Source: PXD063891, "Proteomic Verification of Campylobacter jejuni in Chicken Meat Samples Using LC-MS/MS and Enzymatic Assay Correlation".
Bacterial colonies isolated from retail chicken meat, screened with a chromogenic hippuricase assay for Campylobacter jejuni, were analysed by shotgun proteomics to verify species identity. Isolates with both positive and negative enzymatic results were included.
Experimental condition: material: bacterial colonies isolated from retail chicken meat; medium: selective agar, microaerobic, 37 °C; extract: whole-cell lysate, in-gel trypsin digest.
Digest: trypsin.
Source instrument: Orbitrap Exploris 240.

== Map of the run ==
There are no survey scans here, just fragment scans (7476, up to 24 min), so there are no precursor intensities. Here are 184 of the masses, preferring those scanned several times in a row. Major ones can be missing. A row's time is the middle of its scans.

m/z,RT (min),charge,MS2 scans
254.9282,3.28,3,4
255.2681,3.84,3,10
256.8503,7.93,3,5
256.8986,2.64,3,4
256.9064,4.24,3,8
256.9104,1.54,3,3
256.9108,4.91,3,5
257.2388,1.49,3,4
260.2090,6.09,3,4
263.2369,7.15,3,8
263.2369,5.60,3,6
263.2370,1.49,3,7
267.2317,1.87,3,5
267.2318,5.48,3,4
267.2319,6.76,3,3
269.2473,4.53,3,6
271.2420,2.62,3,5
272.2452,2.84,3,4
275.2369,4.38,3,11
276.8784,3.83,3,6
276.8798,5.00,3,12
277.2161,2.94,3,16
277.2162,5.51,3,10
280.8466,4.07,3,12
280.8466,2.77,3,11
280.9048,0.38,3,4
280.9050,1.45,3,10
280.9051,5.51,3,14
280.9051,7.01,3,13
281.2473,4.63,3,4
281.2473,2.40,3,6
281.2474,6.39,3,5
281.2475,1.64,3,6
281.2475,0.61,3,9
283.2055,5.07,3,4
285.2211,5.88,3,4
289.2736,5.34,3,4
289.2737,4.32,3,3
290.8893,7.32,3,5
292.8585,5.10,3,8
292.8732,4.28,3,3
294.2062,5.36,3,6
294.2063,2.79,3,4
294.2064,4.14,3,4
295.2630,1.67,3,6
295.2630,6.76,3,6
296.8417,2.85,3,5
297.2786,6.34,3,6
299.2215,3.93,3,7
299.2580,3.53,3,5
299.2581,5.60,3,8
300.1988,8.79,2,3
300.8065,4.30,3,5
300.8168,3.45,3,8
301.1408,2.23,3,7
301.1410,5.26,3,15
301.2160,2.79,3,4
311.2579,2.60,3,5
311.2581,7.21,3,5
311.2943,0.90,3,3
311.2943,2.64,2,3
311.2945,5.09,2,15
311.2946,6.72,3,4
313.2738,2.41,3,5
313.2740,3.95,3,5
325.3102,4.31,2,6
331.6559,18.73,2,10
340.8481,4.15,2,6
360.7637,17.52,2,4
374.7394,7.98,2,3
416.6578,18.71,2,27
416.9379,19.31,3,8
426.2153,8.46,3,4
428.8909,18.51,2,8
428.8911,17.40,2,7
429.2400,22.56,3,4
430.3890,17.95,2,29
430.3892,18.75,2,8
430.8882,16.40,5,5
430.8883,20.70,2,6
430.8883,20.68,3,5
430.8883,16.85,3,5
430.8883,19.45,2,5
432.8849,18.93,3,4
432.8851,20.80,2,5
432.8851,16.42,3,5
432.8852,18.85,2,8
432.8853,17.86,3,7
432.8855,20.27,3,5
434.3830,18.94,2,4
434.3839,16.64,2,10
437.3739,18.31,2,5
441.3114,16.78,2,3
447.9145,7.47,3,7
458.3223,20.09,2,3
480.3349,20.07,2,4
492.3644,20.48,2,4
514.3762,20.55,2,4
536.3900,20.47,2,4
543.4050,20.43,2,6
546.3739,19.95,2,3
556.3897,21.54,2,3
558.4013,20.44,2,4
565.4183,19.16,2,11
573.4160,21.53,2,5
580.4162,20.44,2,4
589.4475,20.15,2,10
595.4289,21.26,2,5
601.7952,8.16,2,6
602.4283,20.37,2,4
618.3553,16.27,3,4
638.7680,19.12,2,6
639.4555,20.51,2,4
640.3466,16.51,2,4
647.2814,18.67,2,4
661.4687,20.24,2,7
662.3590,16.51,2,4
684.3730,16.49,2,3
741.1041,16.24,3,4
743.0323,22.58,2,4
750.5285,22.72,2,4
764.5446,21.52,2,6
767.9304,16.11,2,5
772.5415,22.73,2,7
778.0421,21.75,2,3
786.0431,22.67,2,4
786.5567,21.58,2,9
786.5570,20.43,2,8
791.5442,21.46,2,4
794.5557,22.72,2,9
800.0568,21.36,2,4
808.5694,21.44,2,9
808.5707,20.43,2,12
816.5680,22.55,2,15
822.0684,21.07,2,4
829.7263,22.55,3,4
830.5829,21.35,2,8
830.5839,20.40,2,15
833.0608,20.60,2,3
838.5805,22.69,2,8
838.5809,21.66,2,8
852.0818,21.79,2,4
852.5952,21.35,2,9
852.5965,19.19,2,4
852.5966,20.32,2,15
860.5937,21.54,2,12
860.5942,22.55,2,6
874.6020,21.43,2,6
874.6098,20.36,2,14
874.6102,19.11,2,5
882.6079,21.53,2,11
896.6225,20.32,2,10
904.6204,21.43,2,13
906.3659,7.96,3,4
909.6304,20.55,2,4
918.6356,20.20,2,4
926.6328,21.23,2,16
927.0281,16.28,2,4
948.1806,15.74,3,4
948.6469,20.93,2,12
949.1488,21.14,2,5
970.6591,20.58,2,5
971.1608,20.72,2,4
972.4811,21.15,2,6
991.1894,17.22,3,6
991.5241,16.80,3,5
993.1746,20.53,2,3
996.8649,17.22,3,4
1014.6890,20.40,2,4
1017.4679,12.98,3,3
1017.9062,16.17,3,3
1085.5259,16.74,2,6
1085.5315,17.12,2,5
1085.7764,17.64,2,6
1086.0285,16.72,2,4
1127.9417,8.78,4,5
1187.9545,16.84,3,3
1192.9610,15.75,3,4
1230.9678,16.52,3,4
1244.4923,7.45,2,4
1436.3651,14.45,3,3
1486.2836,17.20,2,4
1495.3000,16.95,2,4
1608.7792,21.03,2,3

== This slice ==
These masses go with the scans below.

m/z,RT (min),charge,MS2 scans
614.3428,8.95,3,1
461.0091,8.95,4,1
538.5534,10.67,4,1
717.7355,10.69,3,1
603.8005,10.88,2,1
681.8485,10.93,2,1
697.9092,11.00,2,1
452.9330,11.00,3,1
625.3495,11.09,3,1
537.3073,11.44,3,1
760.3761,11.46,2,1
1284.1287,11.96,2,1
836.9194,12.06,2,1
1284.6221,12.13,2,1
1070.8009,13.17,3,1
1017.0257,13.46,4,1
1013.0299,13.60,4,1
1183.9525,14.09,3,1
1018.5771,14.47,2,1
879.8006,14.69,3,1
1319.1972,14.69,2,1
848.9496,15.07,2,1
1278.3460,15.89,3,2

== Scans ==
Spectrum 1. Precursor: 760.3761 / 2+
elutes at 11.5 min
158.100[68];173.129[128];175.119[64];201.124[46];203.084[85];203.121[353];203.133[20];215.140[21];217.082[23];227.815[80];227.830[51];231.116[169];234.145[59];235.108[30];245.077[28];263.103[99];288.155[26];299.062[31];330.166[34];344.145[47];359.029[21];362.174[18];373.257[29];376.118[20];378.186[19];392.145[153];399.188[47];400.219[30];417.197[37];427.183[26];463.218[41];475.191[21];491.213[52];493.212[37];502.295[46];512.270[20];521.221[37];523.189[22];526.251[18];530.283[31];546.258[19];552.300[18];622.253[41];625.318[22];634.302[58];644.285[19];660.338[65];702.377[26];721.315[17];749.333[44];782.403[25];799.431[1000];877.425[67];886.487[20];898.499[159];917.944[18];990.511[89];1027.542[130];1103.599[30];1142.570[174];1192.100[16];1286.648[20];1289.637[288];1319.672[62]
Ions assigned: 175.119 = y1 +R, 373.257 = y3 +VV, 502.295 = y4 +E, 702.377 = y6 +AE, 799.431 = y7 +P, 400.219 = y7^2, 898.499 = y8 +V, 1027.542 = y9 +E, 1142.570 = y10 +D, 1289.637 = y11 +F, 231.116 = b2 +MV, 378.186 = b3 +F, 493.212 = b4 +D, 622.253 = b5 +E, 782.403 = y7-NH3, 203.121 = a2, 217.082 = int. DE-CO, 235.108 = int. FD-CO, 245.077 = int. DE, 263.103 = int. FD, 344.145 = int. DEV, 362.174 = int. VFD, 392.145 = int. FDE, 427.183 = int. PAEE, 491.213 = int. VFDE, 526.251 = int. PAEEV, 625.318 = int. PAEEVV
Ranked matches:
- MVFDEVPAEEVVR, probability 99%

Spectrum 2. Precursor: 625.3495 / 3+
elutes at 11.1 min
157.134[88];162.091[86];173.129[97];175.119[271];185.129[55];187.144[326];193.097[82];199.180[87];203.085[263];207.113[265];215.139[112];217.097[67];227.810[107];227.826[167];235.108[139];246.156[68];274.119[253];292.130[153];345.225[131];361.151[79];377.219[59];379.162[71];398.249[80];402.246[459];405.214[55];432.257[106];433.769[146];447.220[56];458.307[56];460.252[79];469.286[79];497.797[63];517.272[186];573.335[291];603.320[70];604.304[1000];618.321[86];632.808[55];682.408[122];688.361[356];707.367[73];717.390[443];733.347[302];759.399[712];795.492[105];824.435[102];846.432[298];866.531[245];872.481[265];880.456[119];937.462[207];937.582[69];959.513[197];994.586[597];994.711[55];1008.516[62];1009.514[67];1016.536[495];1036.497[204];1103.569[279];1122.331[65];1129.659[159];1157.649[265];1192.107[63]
Ions assigned: 175.119 = y1 +R, 246.156 = y2 +A, 345.225 = y3 +V, 402.246 = y4 +G, 603.320 = y6 +SN, 682.408 = b6, 795.492 = b7 +L, 398.249 = b7^2, 866.531 = b8 +A, 433.769 = b8^2, 469.286 = b9^2 +A, 994.586 = b10 +G, 497.797 = b10^2, 1157.649 = b11 +Y, 199.180 = a2, 1129.659 = a11, 292.130 = int. AGY, 405.214 = int. AGYI
Ranked matches:
- LLARPMLAAGYISNGVAR as its M+1 isotope, probability 90%

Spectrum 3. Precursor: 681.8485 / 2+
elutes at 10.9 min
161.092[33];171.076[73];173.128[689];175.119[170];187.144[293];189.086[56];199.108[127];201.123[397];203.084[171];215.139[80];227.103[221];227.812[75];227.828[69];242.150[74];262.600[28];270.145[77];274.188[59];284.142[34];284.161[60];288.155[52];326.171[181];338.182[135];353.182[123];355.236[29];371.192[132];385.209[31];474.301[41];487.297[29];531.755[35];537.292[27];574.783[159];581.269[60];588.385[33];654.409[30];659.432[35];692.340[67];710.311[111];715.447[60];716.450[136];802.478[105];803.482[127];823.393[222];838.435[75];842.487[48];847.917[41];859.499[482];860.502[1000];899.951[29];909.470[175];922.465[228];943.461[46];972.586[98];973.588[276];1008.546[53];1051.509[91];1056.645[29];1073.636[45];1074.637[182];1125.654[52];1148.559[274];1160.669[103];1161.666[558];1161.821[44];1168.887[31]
Ions assigned: 175.119 = y1 +R, 338.182 = y2 +Y, 581.269 = y4 +QD, 710.311 = y5 +E, 823.393 = y6 +L, 922.465 = y7 +V, 1051.509 = y8 +E, 1148.559 = y9 +P, 574.783 = y9^2, 215.139 = b2 +TL, 187.144 = a2, 326.171 = int. PEV, 353.182 = int. LEQ-H2O, 371.192 = int. LEQ
Ranked matches:
- TLPEVLEQDYR, probability 99%
Probable co-eluting peptide: TVSTIGSGALSIVR (2+), giving 201.123 = b2, 274.188 = y2, 288.155 = b3, 474.301 = y4, 715.447 = y7, 802.478 = y8, 859.499 = y9, 972.586 = y10, 1073.636 = y11, 1160.669 = y12

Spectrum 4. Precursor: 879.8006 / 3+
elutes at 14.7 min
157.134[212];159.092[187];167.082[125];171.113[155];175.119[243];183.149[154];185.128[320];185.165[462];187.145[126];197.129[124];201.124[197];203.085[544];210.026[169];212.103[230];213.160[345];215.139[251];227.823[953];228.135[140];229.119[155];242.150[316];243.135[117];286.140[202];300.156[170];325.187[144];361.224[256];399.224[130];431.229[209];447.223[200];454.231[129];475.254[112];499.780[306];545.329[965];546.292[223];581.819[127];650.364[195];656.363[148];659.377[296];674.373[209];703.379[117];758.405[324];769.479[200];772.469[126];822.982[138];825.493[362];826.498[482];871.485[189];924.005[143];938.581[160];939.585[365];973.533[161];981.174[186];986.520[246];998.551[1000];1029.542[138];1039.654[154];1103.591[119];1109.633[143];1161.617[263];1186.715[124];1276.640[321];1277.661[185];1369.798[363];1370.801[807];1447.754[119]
Ions assigned: 545.329 = y5, 674.373 = y6 +E, 998.551 = y9 +PNI, 499.780 = y9^2, 1161.617 = y10 +Y, 1276.640 = y11 +D, 213.160 = b2 +VI, 475.254 = b4 +FD, 546.292 = b5 +A, 659.377 = b6 +I, 973.533 = b9 +LNS, 656.363 = y6-H2O, 185.165 = a2, 242.150 = int. AGI, 286.140 = int. GID, 300.156 = int. DAI, 325.187 = int. PNI, 399.224 = int. PSLT, 447.223 = int. IFDA, 454.231 = int. PNIE
Ranked matches:
- VIFDAILNSFAGIDYPNIEPSLTK, probability 90%

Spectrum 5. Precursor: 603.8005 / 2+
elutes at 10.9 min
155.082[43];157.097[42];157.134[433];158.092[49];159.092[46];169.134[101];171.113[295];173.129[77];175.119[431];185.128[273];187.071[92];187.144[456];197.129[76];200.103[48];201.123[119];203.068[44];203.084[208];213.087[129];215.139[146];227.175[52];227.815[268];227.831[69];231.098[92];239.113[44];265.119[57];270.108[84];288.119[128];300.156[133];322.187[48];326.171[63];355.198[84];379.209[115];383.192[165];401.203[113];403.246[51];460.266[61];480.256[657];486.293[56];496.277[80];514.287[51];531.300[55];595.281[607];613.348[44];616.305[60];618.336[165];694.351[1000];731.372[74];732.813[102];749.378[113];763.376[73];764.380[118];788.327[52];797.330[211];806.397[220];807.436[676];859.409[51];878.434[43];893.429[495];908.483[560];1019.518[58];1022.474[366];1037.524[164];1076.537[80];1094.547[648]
Ions assigned: 175.119 = y1 +R, 460.266 = y3 +WV, 531.300 = y4 +A, 618.336 = y5 +S, 749.378 = y6 +M, 806.397 = y7 +G, 893.429 = y8 +S, 1022.474 = y9 +E, 185.128 = b2 +AL, 401.203 = b4 +ES, 158.092 = y1-NH3, 731.372 = y6-H2O, 383.192 = b4-H2O, 157.134 = a2, 595.281 = precursor-NH3^2, 159.092 = imm W
Ranked matches:
- ALESGMSAWVR, probability 99%

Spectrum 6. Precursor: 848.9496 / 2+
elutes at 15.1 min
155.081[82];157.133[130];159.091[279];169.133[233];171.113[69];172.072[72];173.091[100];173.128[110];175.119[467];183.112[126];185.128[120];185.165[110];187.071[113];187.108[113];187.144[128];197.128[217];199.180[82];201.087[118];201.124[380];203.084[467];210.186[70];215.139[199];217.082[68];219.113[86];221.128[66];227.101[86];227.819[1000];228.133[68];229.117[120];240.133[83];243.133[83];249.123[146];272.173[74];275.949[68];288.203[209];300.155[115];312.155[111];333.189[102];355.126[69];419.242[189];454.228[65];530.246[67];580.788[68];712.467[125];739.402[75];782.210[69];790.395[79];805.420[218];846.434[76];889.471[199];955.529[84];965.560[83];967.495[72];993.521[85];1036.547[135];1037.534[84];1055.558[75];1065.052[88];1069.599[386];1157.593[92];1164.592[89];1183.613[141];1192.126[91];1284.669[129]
Ions assigned: 175.119 = y1 +R, 288.203 = y2 +I, 889.471 = y7, 1036.547 = y8 +F, 1183.613 = y9 +F, 1284.669 = y10 +T, 185.128 = b2 +AL, 300.155 = b3 +D, 157.133 = a2
Ranked matches:
- ALDLTFFPELFDIR, probability 99%

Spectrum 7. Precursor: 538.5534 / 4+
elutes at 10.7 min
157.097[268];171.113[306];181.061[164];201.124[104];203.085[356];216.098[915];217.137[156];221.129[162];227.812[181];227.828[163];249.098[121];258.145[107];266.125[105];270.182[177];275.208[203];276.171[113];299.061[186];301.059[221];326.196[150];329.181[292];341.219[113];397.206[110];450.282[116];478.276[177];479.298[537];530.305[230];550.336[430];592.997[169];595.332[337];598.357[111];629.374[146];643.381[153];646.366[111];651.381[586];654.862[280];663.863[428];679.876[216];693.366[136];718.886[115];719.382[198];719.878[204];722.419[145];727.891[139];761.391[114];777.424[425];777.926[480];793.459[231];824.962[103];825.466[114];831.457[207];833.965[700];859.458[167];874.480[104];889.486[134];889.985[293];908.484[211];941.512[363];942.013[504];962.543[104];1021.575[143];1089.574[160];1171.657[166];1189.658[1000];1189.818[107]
Ions assigned: 275.208 = y2 +KK, 479.298 = y4 +GF, 550.336 = y5 +A, 651.381 = y6 +T, 326.196 = y6^2, 722.419 = y7 +A, 793.459 = y8 +A, 908.484 = y9 +D, 1021.575 = y10 +L, 1189.658 = y12 +PA, 595.332 = y12^2, 663.863 = y13^2 +H, 727.891 = y14^2 +Q, 777.424 = y15^2 +V, 833.965 = y16^2 +L, 941.512 = y18^2 +SQ, 157.097 = b2 +VG, 270.182 = b3 +I, 598.357 = b6 +SQL, 962.543 = b9 +VQH, 530.305 = b10^2 +P, 679.876 = b13^2 +ALD, 1171.657 = y12-H2O, 654.862 = y13-H2O^2, 718.886 = y14-H2O^2, 719.382 = y14-NH3^2, 824.962 = y16-H2O^2, 889.486 = y17-NH3^2, 171.113 = int. GI, 201.124 = int. IS, 216.098 = int. SQ, 258.145 = int. GIS, 266.125 = int. QH, 276.171 = int. FK, 329.181 = int. ISQ, 341.219 = int. QLV, 397.206 = int. PALD, 478.276 = int. LVQH, 719.878 = y14-NH3^2 M+1, 777.926 = y15^2 M+1, 825.466 = y16-H2O^2 M+1, 942.013 = y18^2 M+1
Ranked matches:
- VGISQLVQHPALDAATAGFKK, probability 99%

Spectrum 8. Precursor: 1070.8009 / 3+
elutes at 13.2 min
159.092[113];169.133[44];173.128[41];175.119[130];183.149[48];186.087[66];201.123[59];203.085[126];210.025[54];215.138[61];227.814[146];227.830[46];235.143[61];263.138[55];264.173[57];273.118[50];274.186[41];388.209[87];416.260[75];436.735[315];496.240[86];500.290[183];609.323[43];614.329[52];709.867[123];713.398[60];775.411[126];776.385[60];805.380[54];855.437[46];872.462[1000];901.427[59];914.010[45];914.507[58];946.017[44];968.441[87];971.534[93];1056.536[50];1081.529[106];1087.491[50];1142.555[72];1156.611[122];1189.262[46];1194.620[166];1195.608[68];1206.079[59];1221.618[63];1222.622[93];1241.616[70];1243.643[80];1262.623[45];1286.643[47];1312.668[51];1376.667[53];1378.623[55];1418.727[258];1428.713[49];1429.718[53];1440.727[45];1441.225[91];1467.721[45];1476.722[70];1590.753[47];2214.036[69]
Ions assigned: 496.240 = y4, 609.323 = y5 +I, 901.427 = y7 +YE, 1087.491 = y9 +DA, 1378.623 = y11 +YQ, 263.138 = b2 +VY, 235.143 = a2
Ranked matches:
- VYYPAPFMDNDNLEYYQDAYEIGYEK, probability 60%
- none of these, probability 40%

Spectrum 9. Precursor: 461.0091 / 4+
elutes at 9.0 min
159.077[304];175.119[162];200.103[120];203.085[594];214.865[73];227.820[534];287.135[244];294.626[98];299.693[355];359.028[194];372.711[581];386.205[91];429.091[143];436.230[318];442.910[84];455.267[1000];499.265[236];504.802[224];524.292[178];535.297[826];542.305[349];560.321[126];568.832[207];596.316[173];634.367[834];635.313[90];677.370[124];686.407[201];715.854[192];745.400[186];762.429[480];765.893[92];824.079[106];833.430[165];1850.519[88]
Ions assigned: 175.119 = y1 +R, 299.693 = y5^2, 455.267 = y8^2 +PVD, 504.802 = y9^2 +V, 568.832 = y10^2 +Q, 542.305 = b6, 833.430 = b8 +YQ, 560.321 = y10-NH3^2, 524.292 = b6-H2O, 287.135 = int. GGAT
Ranked matches:
- RVGGATYQVPVDVRPAR, probability 90%

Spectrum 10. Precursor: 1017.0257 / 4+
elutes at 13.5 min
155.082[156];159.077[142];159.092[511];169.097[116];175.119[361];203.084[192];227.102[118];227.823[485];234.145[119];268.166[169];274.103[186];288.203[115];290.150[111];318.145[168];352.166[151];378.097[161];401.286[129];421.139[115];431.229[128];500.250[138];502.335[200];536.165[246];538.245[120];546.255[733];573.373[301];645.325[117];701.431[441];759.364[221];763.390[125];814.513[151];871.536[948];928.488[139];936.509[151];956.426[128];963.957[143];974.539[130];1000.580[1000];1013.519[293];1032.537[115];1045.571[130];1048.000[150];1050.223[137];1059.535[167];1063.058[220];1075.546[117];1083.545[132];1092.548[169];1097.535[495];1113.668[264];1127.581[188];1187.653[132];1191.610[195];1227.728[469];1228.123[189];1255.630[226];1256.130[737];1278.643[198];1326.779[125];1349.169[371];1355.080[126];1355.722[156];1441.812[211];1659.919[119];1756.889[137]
Ions assigned: 175.119 = y1 +R, 288.203 = y2 +L, 401.286 = y3 +L, 502.335 = y4 +T, 573.373 = y5 +A, 701.431 = y6 +Q, 814.513 = y7 +L, 871.536 = y8 +G, 1000.580 = y9 +E, 1113.668 = y10 +L, 1326.779 = y12 +VN, 1441.812 = y13 +D, 936.509 = y17^2, 159.077 = b2 +SA, 274.103 = b3 +D, 421.139 = b4 +M(+15.99), 536.165 = b5 +D, 963.957 = b19^2, 1048.000 = b21^2 +PA, 1097.535 = b22^2 +V, 155.082 = int. PG, 169.097 = int. PA, 268.166 = int. PAV, 318.145 = int. PGY, 378.097 = int. DM(+15.99)D, 431.229 = int. PGYL, 546.255 = int. PGYLD, 645.325 = int. PGYLDV
Ranked matches:
- SADM(+15.99)DPFQVAAAGGHKDVLPAVPGYLDVNLEGLQATLLR, probability 99%

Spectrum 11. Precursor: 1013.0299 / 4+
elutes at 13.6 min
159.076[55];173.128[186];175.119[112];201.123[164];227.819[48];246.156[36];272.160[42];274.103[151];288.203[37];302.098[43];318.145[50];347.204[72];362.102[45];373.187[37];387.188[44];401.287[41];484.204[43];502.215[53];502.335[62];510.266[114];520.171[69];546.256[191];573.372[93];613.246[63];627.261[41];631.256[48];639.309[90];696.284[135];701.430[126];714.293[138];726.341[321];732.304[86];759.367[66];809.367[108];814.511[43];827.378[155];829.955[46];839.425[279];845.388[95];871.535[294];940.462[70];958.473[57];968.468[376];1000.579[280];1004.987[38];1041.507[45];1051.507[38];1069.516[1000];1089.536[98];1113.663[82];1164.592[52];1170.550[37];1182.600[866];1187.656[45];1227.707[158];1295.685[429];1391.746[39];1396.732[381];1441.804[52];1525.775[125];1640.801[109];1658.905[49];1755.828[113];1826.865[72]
Compared with scan 10, the neutral mass is about 15.98 Da lighter. The peaks in common include that scan's y4, y5, y6, y7, y8, y9, y10 and y13. Shifted by that mass, divided by the ion's charge: scan 10's b5 to 520.171, b22^2 to 1089.536.
Ions assigned: 175.119 = y1 +R, 288.203 = y2 +L, 401.287 = y3 +L, 502.335 = y4 +T, 573.372 = y5 +A, 701.430 = y6 +Q, 814.511 = y7 +L, 871.535 = y8 +G, 1000.579 = y9 +E, 1113.663 = y10 +L, 1227.707 = y11 +N, 1441.804 = y13 +DV, 159.076 = b2 +SA, 274.103 = b3 +D, 520.171 = b5 +MD, 1089.536 = b22^2, 318.145 = int. PGY, 362.102 = int. DMD, 373.187 = int. PFQ, 546.256 = int. PGYLD
Ranked matches:
- SADMDPFQVAAAGGHKDVLPAVPGYLDVNLEGLQATLLR, probability 90%
Probable co-eluting peptide: SLADDETLLTELSEYTAR (2+), giving 201.123 = b2, 246.156 = y2, 272.160 = b3, 347.204 = y3, 387.188 = b4, 502.215 = b5, 510.266 = y4, 631.256 = b6, 639.309 = y5, 726.341 = y6, 732.304 = b7, 839.425 = y7, 845.388 = b8, 958.473 = b9, 968.468 = y8, 1069.516 = y9, 1182.600 = y10, 1295.685 = y11, 1396.732 = y12, 1525.775 = y13, 1640.801 = y14, 1755.828 = y15, 1826.865 = y16

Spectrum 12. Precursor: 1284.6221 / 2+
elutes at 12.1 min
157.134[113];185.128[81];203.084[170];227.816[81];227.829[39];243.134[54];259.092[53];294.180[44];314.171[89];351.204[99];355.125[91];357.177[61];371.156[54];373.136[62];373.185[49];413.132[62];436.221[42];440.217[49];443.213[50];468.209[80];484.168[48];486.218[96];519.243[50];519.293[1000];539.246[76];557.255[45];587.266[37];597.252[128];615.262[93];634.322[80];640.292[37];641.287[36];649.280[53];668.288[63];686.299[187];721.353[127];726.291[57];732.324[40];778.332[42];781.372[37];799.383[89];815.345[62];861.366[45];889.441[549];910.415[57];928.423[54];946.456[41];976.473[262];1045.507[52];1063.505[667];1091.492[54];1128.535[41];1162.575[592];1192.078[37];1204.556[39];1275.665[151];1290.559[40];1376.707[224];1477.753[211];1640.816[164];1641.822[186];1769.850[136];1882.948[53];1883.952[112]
Ions assigned: 294.180 = y2 +FK, 351.204 = y3 +G, 519.293 = y5 +PA, 634.322 = y6 +D, 721.353 = y7 +S, 889.441 = y9 +PA, 976.473 = y10 +S, 1063.505 = y11 +S, 1162.575 = y12 +V, 1275.665 = y13 +I, 1376.707 = y14 +T, 1477.753 = y15 +T, 1640.816 = y16 +Y, 1769.850 = y17 +E, 1882.948 = y18 +L, 185.128 = b2 +AL, 314.171 = b3 +E, 443.213 = b4 +E, 615.262 = b6 +N(+0.98)G, 686.299 = b7 +A, 799.383 = b8 +L, 928.423 = b9 +E, 1091.492 = b10 +Y, 597.252 = b6-H2O, 668.288 = b7-H2O, 781.372 = b8-H2O, 910.415 = b9-H2O, 157.134 = a2, 587.266 = a6, 243.134 = int. LE, 259.092 = int. EE, 357.177 = int. N(+0.98)GAL, 371.156 = int. PASD, 373.136 = int. EN(+0.98)GA, 373.185 = int. PAGF, 468.209 = int. PASDP, 539.246 = int. PASDPA, 1641.822 = y16 M+1, 1883.952 = y18 M+1
Ranked matches:
- ALEEN(+0.98)GALEYTTIVSSPASDPAGFK, probability 35%
- none of these, probability 65%

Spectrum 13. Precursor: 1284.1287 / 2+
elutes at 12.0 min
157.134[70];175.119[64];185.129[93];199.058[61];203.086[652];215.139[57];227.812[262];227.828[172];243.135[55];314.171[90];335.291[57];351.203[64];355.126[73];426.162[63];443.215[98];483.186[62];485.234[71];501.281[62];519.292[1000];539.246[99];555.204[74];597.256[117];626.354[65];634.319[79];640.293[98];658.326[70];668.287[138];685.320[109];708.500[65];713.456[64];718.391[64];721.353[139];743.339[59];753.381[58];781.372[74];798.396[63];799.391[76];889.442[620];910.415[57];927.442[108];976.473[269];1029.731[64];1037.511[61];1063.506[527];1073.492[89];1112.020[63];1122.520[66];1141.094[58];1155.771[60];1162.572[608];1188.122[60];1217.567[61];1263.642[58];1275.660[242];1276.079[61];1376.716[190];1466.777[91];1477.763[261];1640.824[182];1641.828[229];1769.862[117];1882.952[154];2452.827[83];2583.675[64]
Ions assigned: 351.203 = y3 +GFK, 519.292 = y5 +PA, 634.319 = y6 +D, 721.353 = y7 +S, 889.442 = y9 +PA, 976.473 = y10 +S, 1063.506 = y11 +S, 1162.572 = y12 +V, 1275.660 = y13 +I, 1376.716 = y14 +T, 1477.763 = y15 +T, 1640.824 = y16 +Y, 1769.862 = y17 +E, 1882.952 = y18 +L, 185.129 = b2 +AL, 314.171 = b3 +E, 443.215 = b4 +E, 685.320 = b7 +NGA, 798.396 = b8 +L, 927.442 = b9 +E, 539.246 = b5-H2O, 597.256 = b6-NH3, 668.287 = b7-NH3, 781.372 = b8-NH3, 910.415 = b9-NH3, 157.134 = a2, 215.139 = int. TI, 243.135 = int. LE, 1641.828 = y16 M+1
Ranked matches:
- ALEENGALEYTTIVSSPASDPAGFK, probability 99%

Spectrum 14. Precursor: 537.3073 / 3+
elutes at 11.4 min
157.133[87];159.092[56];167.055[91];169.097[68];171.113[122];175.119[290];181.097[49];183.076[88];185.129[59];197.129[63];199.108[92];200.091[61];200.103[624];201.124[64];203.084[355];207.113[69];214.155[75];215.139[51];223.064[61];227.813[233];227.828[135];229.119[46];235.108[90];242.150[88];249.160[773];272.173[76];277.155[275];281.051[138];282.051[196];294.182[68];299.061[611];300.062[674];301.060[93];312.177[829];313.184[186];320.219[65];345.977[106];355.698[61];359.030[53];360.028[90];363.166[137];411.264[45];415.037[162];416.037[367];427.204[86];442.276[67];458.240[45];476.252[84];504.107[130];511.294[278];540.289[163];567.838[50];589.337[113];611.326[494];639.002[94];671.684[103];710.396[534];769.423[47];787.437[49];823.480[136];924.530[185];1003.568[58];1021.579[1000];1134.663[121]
Ions assigned: 175.119 = y1 +R, 312.177 = y2 +H, 427.204 = y3 +D, 540.289 = y4 +I, 611.326 = y5 +A, 710.396 = y6 +V, 355.698 = y6^2, 823.480 = y7 +I, 924.530 = y8 +T, 1021.579 = y9 +P, 511.294 = y9^2, 1134.663 = y10 +L, 567.838 = y10^2, 277.155 = b2 +LY, 476.252 = b4 +AQ, 589.337 = b5 +L, 787.437 = b7 +PT, 1003.568 = y9-H2O, 458.240 = b4-H2O, 769.423 = b7-H2O, 249.160 = a2, 157.133 = int. AI-CO, 171.113 = int. VA, 181.097 = int. PT-H2O, 185.129 = int. AI, 197.129 = int. TI-H2O, 199.108 = int. PT, 200.103 = int. AQ, 201.124 = int. ID-CO, 207.113 = int. YA-CO, 214.155 = int. QL-CO, 215.139 = int. TI, 229.119 = int. ID, 235.108 = int. YA, 242.150 = int. QL, 363.166 = int. YAQ, 411.264 = int. PTIV
Ranked matches:
- LYAQLPTIVAIDHR, probability 99%

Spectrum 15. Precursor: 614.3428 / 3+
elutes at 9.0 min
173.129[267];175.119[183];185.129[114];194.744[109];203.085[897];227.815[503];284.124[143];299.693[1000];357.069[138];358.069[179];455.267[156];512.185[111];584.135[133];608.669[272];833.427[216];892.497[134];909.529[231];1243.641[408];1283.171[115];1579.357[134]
The same neutral mass as scan 9, at another charge and at about the same time. Shared peaks include scan 9's b8, y1, y5^2 and y8^2.
Ions assigned: 175.119 = y1 +R, 299.693 = y5^2, 909.529 = y8 +PVD, 455.267 = y8^2, 833.427 = b8, 1243.641 = b12, 892.497 = y8-NH3, 608.669 = precursor-NH3^3
Ranked matches:
- RVGGATYQVPVDVRPAR, probability 90%

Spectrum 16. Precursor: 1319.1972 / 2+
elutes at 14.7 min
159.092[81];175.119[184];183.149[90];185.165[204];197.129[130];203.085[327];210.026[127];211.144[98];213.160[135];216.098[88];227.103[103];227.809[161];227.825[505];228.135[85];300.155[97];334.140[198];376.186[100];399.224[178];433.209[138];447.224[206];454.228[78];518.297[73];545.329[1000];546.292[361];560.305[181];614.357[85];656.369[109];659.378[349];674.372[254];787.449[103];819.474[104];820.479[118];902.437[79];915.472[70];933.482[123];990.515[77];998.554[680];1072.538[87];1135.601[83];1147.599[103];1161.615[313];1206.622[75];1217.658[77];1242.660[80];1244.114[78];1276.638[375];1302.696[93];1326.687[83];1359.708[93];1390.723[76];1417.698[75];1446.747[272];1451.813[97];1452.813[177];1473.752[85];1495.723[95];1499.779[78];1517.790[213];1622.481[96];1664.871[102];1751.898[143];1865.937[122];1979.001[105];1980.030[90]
The same neutral mass as scan 4, in a different charge state and at about the same time. Shared peaks include that scan's b2, b5, b6, y5, y6, y9, y10 and y11.
Ions assigned: 545.329 = y5, 674.372 = y6 +E, 787.449 = y7 +I, 998.554 = y9 +PN, 1161.615 = y10 +Y, 1276.638 = y11 +D, 1446.747 = y13 +GI, 1517.790 = y14 +A, 1664.871 = y15 +F, 1751.898 = y16 +S, 1865.937 = y17 +N, 933.482 = y17^2, 1979.001 = y18 +L, 213.160 = b2 +VI, 546.292 = b5 +FDA, 659.378 = b6 +I, 656.369 = y6-H2O, 1499.779 = y14-H2O, 185.165 = a2, 518.297 = a5, 227.103 = int. EP, 228.135 = int. LN, 300.155 = int. DAI, 334.140 = int. FDA, 376.186 = int. IFD, 399.224 = int. PSLT, 447.224 = int. IFDA, 454.228 = int. PNIE
Ranked matches:
- VIFDAILNSFAGIDYPNIEPSLTK, probability 99%

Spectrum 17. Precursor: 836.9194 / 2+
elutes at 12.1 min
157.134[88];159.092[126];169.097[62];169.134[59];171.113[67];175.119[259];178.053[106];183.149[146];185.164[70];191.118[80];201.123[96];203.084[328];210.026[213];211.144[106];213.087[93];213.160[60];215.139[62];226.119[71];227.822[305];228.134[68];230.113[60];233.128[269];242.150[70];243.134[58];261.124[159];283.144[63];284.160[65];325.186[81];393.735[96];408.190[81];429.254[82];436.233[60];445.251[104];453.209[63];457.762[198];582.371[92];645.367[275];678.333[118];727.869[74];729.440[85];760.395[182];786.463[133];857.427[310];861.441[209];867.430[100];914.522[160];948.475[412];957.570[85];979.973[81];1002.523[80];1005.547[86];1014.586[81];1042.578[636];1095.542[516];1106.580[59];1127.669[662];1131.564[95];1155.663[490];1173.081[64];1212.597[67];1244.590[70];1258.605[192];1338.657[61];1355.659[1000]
Ions assigned: 645.367 = y6, 760.395 = y7 +D, 857.427 = y8 +P, 1244.590 = y11 +NSW, 727.869 = y13^2 +PL, 429.254 = b4, 191.118 = a2, 159.092 = imm W
Ranked matches:
- FAPLNSWPDNVGLDK, probability 90%

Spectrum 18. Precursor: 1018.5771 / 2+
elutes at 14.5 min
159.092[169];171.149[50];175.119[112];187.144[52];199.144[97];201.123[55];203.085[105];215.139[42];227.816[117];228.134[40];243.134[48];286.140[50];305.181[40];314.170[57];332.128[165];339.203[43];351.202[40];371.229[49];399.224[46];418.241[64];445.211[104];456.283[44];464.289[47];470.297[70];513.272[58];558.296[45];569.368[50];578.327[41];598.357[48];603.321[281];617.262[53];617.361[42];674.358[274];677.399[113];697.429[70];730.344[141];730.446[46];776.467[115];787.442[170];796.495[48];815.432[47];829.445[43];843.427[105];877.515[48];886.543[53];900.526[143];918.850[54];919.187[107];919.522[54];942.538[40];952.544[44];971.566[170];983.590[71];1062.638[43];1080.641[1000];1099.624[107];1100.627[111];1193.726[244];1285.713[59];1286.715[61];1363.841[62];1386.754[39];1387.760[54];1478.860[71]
Ions assigned: 305.181 = y3 +TGK, 617.361 = y6 +NVV, 730.446 = y7 +L, 886.543 = y9 +GV, 983.590 = y10 +P, 1080.641 = y11 +P, 1193.726 = y12 +L, 1363.841 = y14 +GI, 1478.860 = y15 +D, 203.085 = b2 +MA, 332.128 = b3 +E, 445.211 = b4 +L, 558.296 = b5 +L, 730.344 = b7 +DG, 843.427 = b8 +I, 1062.638 = y11-H2O, 815.432 = a8, 286.140 = int. LDG, 314.170 = int. AEL, 351.202 = int. PPGV, 399.224 = int. LLDG, 464.289 = int. PPGVL, 578.327 = int. PPGVLN
Ranked matches:
- MAELLDGILPPGVLNVVTGK, probability 99%

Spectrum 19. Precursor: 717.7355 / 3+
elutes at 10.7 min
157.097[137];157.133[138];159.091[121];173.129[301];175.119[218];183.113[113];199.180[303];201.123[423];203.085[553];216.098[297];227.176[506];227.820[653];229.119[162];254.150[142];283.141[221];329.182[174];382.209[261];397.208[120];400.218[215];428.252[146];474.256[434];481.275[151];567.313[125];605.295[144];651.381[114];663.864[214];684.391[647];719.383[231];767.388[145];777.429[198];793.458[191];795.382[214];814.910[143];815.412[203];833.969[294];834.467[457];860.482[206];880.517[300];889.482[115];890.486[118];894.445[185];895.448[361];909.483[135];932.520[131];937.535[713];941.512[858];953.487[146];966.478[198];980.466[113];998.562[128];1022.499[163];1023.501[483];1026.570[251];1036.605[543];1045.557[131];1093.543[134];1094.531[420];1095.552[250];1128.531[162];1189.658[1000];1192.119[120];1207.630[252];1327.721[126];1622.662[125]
Same neutral mass as scan 7, in a different charge state and at about the same time. Recurring here: that scan's b2, y6, y8, y12, y13^2, y15^2, y16^2 and y18^2.
Ions assigned: 651.381 = y6, 793.458 = y8 +AA, 1189.658 = y12, 663.864 = y13^2 +H, 777.429 = y15^2 +VQ, 833.969 = y16^2 +L, 941.512 = y18^2 +SQ, 1026.570 = y20^2 +GI, 157.097 = b2 +VG, 890.486 = y9-H2O, 719.383 = y14-NH3^2, 889.482 = y17-NH3^2, 932.520 = y18-H2O^2, 329.182 = int. ISQ, 397.208 = int. PALD, 428.252 = int. SQLV, 834.467 = y16^2 M+1
Ranked matches:
- VGISQLVQHPALDAATAGFKK, probability 90%

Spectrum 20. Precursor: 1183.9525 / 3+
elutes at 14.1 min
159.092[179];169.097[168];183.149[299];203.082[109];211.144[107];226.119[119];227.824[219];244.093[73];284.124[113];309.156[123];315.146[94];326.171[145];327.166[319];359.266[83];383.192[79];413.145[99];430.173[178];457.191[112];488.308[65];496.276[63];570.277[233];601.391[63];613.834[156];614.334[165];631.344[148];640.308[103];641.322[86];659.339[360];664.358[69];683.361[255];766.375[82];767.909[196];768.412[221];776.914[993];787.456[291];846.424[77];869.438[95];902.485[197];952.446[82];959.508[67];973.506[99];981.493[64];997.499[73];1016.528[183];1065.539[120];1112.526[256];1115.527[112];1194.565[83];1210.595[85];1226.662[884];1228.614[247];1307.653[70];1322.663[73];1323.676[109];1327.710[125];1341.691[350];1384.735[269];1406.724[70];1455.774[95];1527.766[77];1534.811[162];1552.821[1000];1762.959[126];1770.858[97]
Ions assigned: none
Ranked matches: not identified

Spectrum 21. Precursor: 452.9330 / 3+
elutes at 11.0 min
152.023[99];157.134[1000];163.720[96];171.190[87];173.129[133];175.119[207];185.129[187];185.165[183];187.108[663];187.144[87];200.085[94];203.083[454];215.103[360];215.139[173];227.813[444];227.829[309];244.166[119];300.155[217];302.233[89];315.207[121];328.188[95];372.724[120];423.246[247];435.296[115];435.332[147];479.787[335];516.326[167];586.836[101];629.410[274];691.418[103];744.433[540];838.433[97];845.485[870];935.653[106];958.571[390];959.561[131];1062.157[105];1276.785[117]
Ions assigned: 175.119 = y1 +R, 516.326 = y4 +NKV, 629.410 = y5 +L, 315.207 = y5^2, 744.433 = y6 +D, 372.724 = y6^2, 845.485 = y7 +T, 423.246 = y7^2, 958.571 = y8 +L, 479.787 = y8^2, 586.836 = y10^2 +DV, 185.129 = b2 +AL, 300.155 = b3 +D, 157.134 = a2, 187.108 = int. DV-CO, 187.144 = int. LT-CO, 215.103 = int. DV, 215.139 = int. LT, 328.188 = int. LDV
Ranked matches:
- ALDVLTDLNKVR, probability 99%

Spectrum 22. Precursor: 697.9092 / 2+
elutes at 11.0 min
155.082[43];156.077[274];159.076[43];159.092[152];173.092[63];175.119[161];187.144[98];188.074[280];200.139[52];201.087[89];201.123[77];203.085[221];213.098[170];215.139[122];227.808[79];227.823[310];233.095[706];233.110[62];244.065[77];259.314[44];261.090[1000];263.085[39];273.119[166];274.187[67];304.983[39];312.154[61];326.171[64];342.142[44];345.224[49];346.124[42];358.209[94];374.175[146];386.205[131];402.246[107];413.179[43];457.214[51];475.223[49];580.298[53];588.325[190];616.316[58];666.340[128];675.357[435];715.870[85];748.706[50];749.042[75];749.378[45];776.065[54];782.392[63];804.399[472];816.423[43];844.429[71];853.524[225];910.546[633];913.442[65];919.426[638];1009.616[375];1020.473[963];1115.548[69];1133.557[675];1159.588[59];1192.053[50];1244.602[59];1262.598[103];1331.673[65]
Ions assigned: none
Ranked matches: not identified
Seems to contain ions of: MELTDESWGAVR (2+), giving 175.119 = y1, 261.090 = b2, 274.187 = y2, 345.224 = y3, 374.175 = b3, 402.246 = y4, 475.223 = b4, 588.325 = y5, 675.357 = y6, 804.399 = y7, 919.426 = y8, 1020.473 = y9, 1133.557 = y10, 1262.598 = y11

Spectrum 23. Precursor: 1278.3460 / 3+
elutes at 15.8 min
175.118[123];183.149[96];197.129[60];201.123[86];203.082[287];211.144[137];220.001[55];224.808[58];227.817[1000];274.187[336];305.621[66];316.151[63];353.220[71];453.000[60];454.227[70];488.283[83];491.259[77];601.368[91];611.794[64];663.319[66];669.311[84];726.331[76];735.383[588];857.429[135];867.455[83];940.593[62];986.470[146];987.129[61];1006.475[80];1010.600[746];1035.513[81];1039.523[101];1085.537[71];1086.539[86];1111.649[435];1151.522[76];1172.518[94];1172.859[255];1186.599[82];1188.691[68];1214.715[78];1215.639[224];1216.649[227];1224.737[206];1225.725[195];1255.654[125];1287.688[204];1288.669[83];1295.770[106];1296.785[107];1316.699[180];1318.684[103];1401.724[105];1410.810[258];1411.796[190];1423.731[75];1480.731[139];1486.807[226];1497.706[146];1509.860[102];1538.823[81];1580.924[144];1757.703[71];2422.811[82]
Ions assigned: 175.118 = y1 +R, 274.187 = y2 +V, 488.283 = y4 +VD, 601.368 = y5 +I, 1010.600 = y9, 1111.649 = y10 +T, 1224.737 = y11 +L, 1295.770 = y12 +A, 1410.810 = y13 +D, 1509.860 = y14 +V, 201.123 = b2 +SL, 857.429 = b8, 986.470 = b9 +E, 1085.537 = b10 +V, 1255.654 = b12 +VA, 669.311 = b6-H2O, 726.331 = b7-H2O, 1423.731 = b14-H2O, 1086.539 = b10 M+1, 1296.785 = y12 M+1
Ranked matches:
- SLLEDEGIEVVASVDDGVQLLAAVDALTPQLAIVDVR, probability 90%

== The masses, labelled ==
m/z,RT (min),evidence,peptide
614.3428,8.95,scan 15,RVGGATYQVPVDVRPAR
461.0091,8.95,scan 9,RVGGATYQVPVDVRPAR
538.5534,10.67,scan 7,VGISQLVQHPALDAATAGFKK
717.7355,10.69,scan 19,VGISQLVQHPALDAATAGFKK
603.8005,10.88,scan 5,ALESGMSAWVR
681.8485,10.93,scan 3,TLPEVLEQDYR
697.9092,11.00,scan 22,unassigned
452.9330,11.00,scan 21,ALDVLTDLNKVR
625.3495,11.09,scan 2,LLARPMLAAGYISNGVAR as its M+1 isotope
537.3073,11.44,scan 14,LYAQLPTIVAIDHR
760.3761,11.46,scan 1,MVFDEVPAEEVVR
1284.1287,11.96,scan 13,ALEENGALEYTTIVSSPASDPAGFK
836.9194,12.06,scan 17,FAPLNSWPDNVGLDK
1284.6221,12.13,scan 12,ALEEN(+0.98)GALEYTTIVSSPASDPAGFK (only a guess)
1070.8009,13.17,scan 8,VYYPAPFMDNDNLEYYQDAYEIGYEK (uncertain)
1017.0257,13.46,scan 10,SADM(+15.99)DPFQVAAAGGHKDVLPAVPGYLDVNLEGLQATLLR
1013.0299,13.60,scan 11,SADMDPFQVAAAGGHKDVLPAVPGYLDVNLEGLQATLLR
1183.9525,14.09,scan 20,unassigned
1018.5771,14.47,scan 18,MAELLDGILPPGVLNVVTGK
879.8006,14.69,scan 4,VIFDAILNSFAGIDYPNIEPSLTK
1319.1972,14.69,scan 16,VIFDAILNSFAGIDYPNIEPSLTK
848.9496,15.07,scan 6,ALDLTFFPELFDIR
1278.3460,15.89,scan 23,SLLEDEGIEVVASVDDGVQLLAAVDALTPQLAIVDVR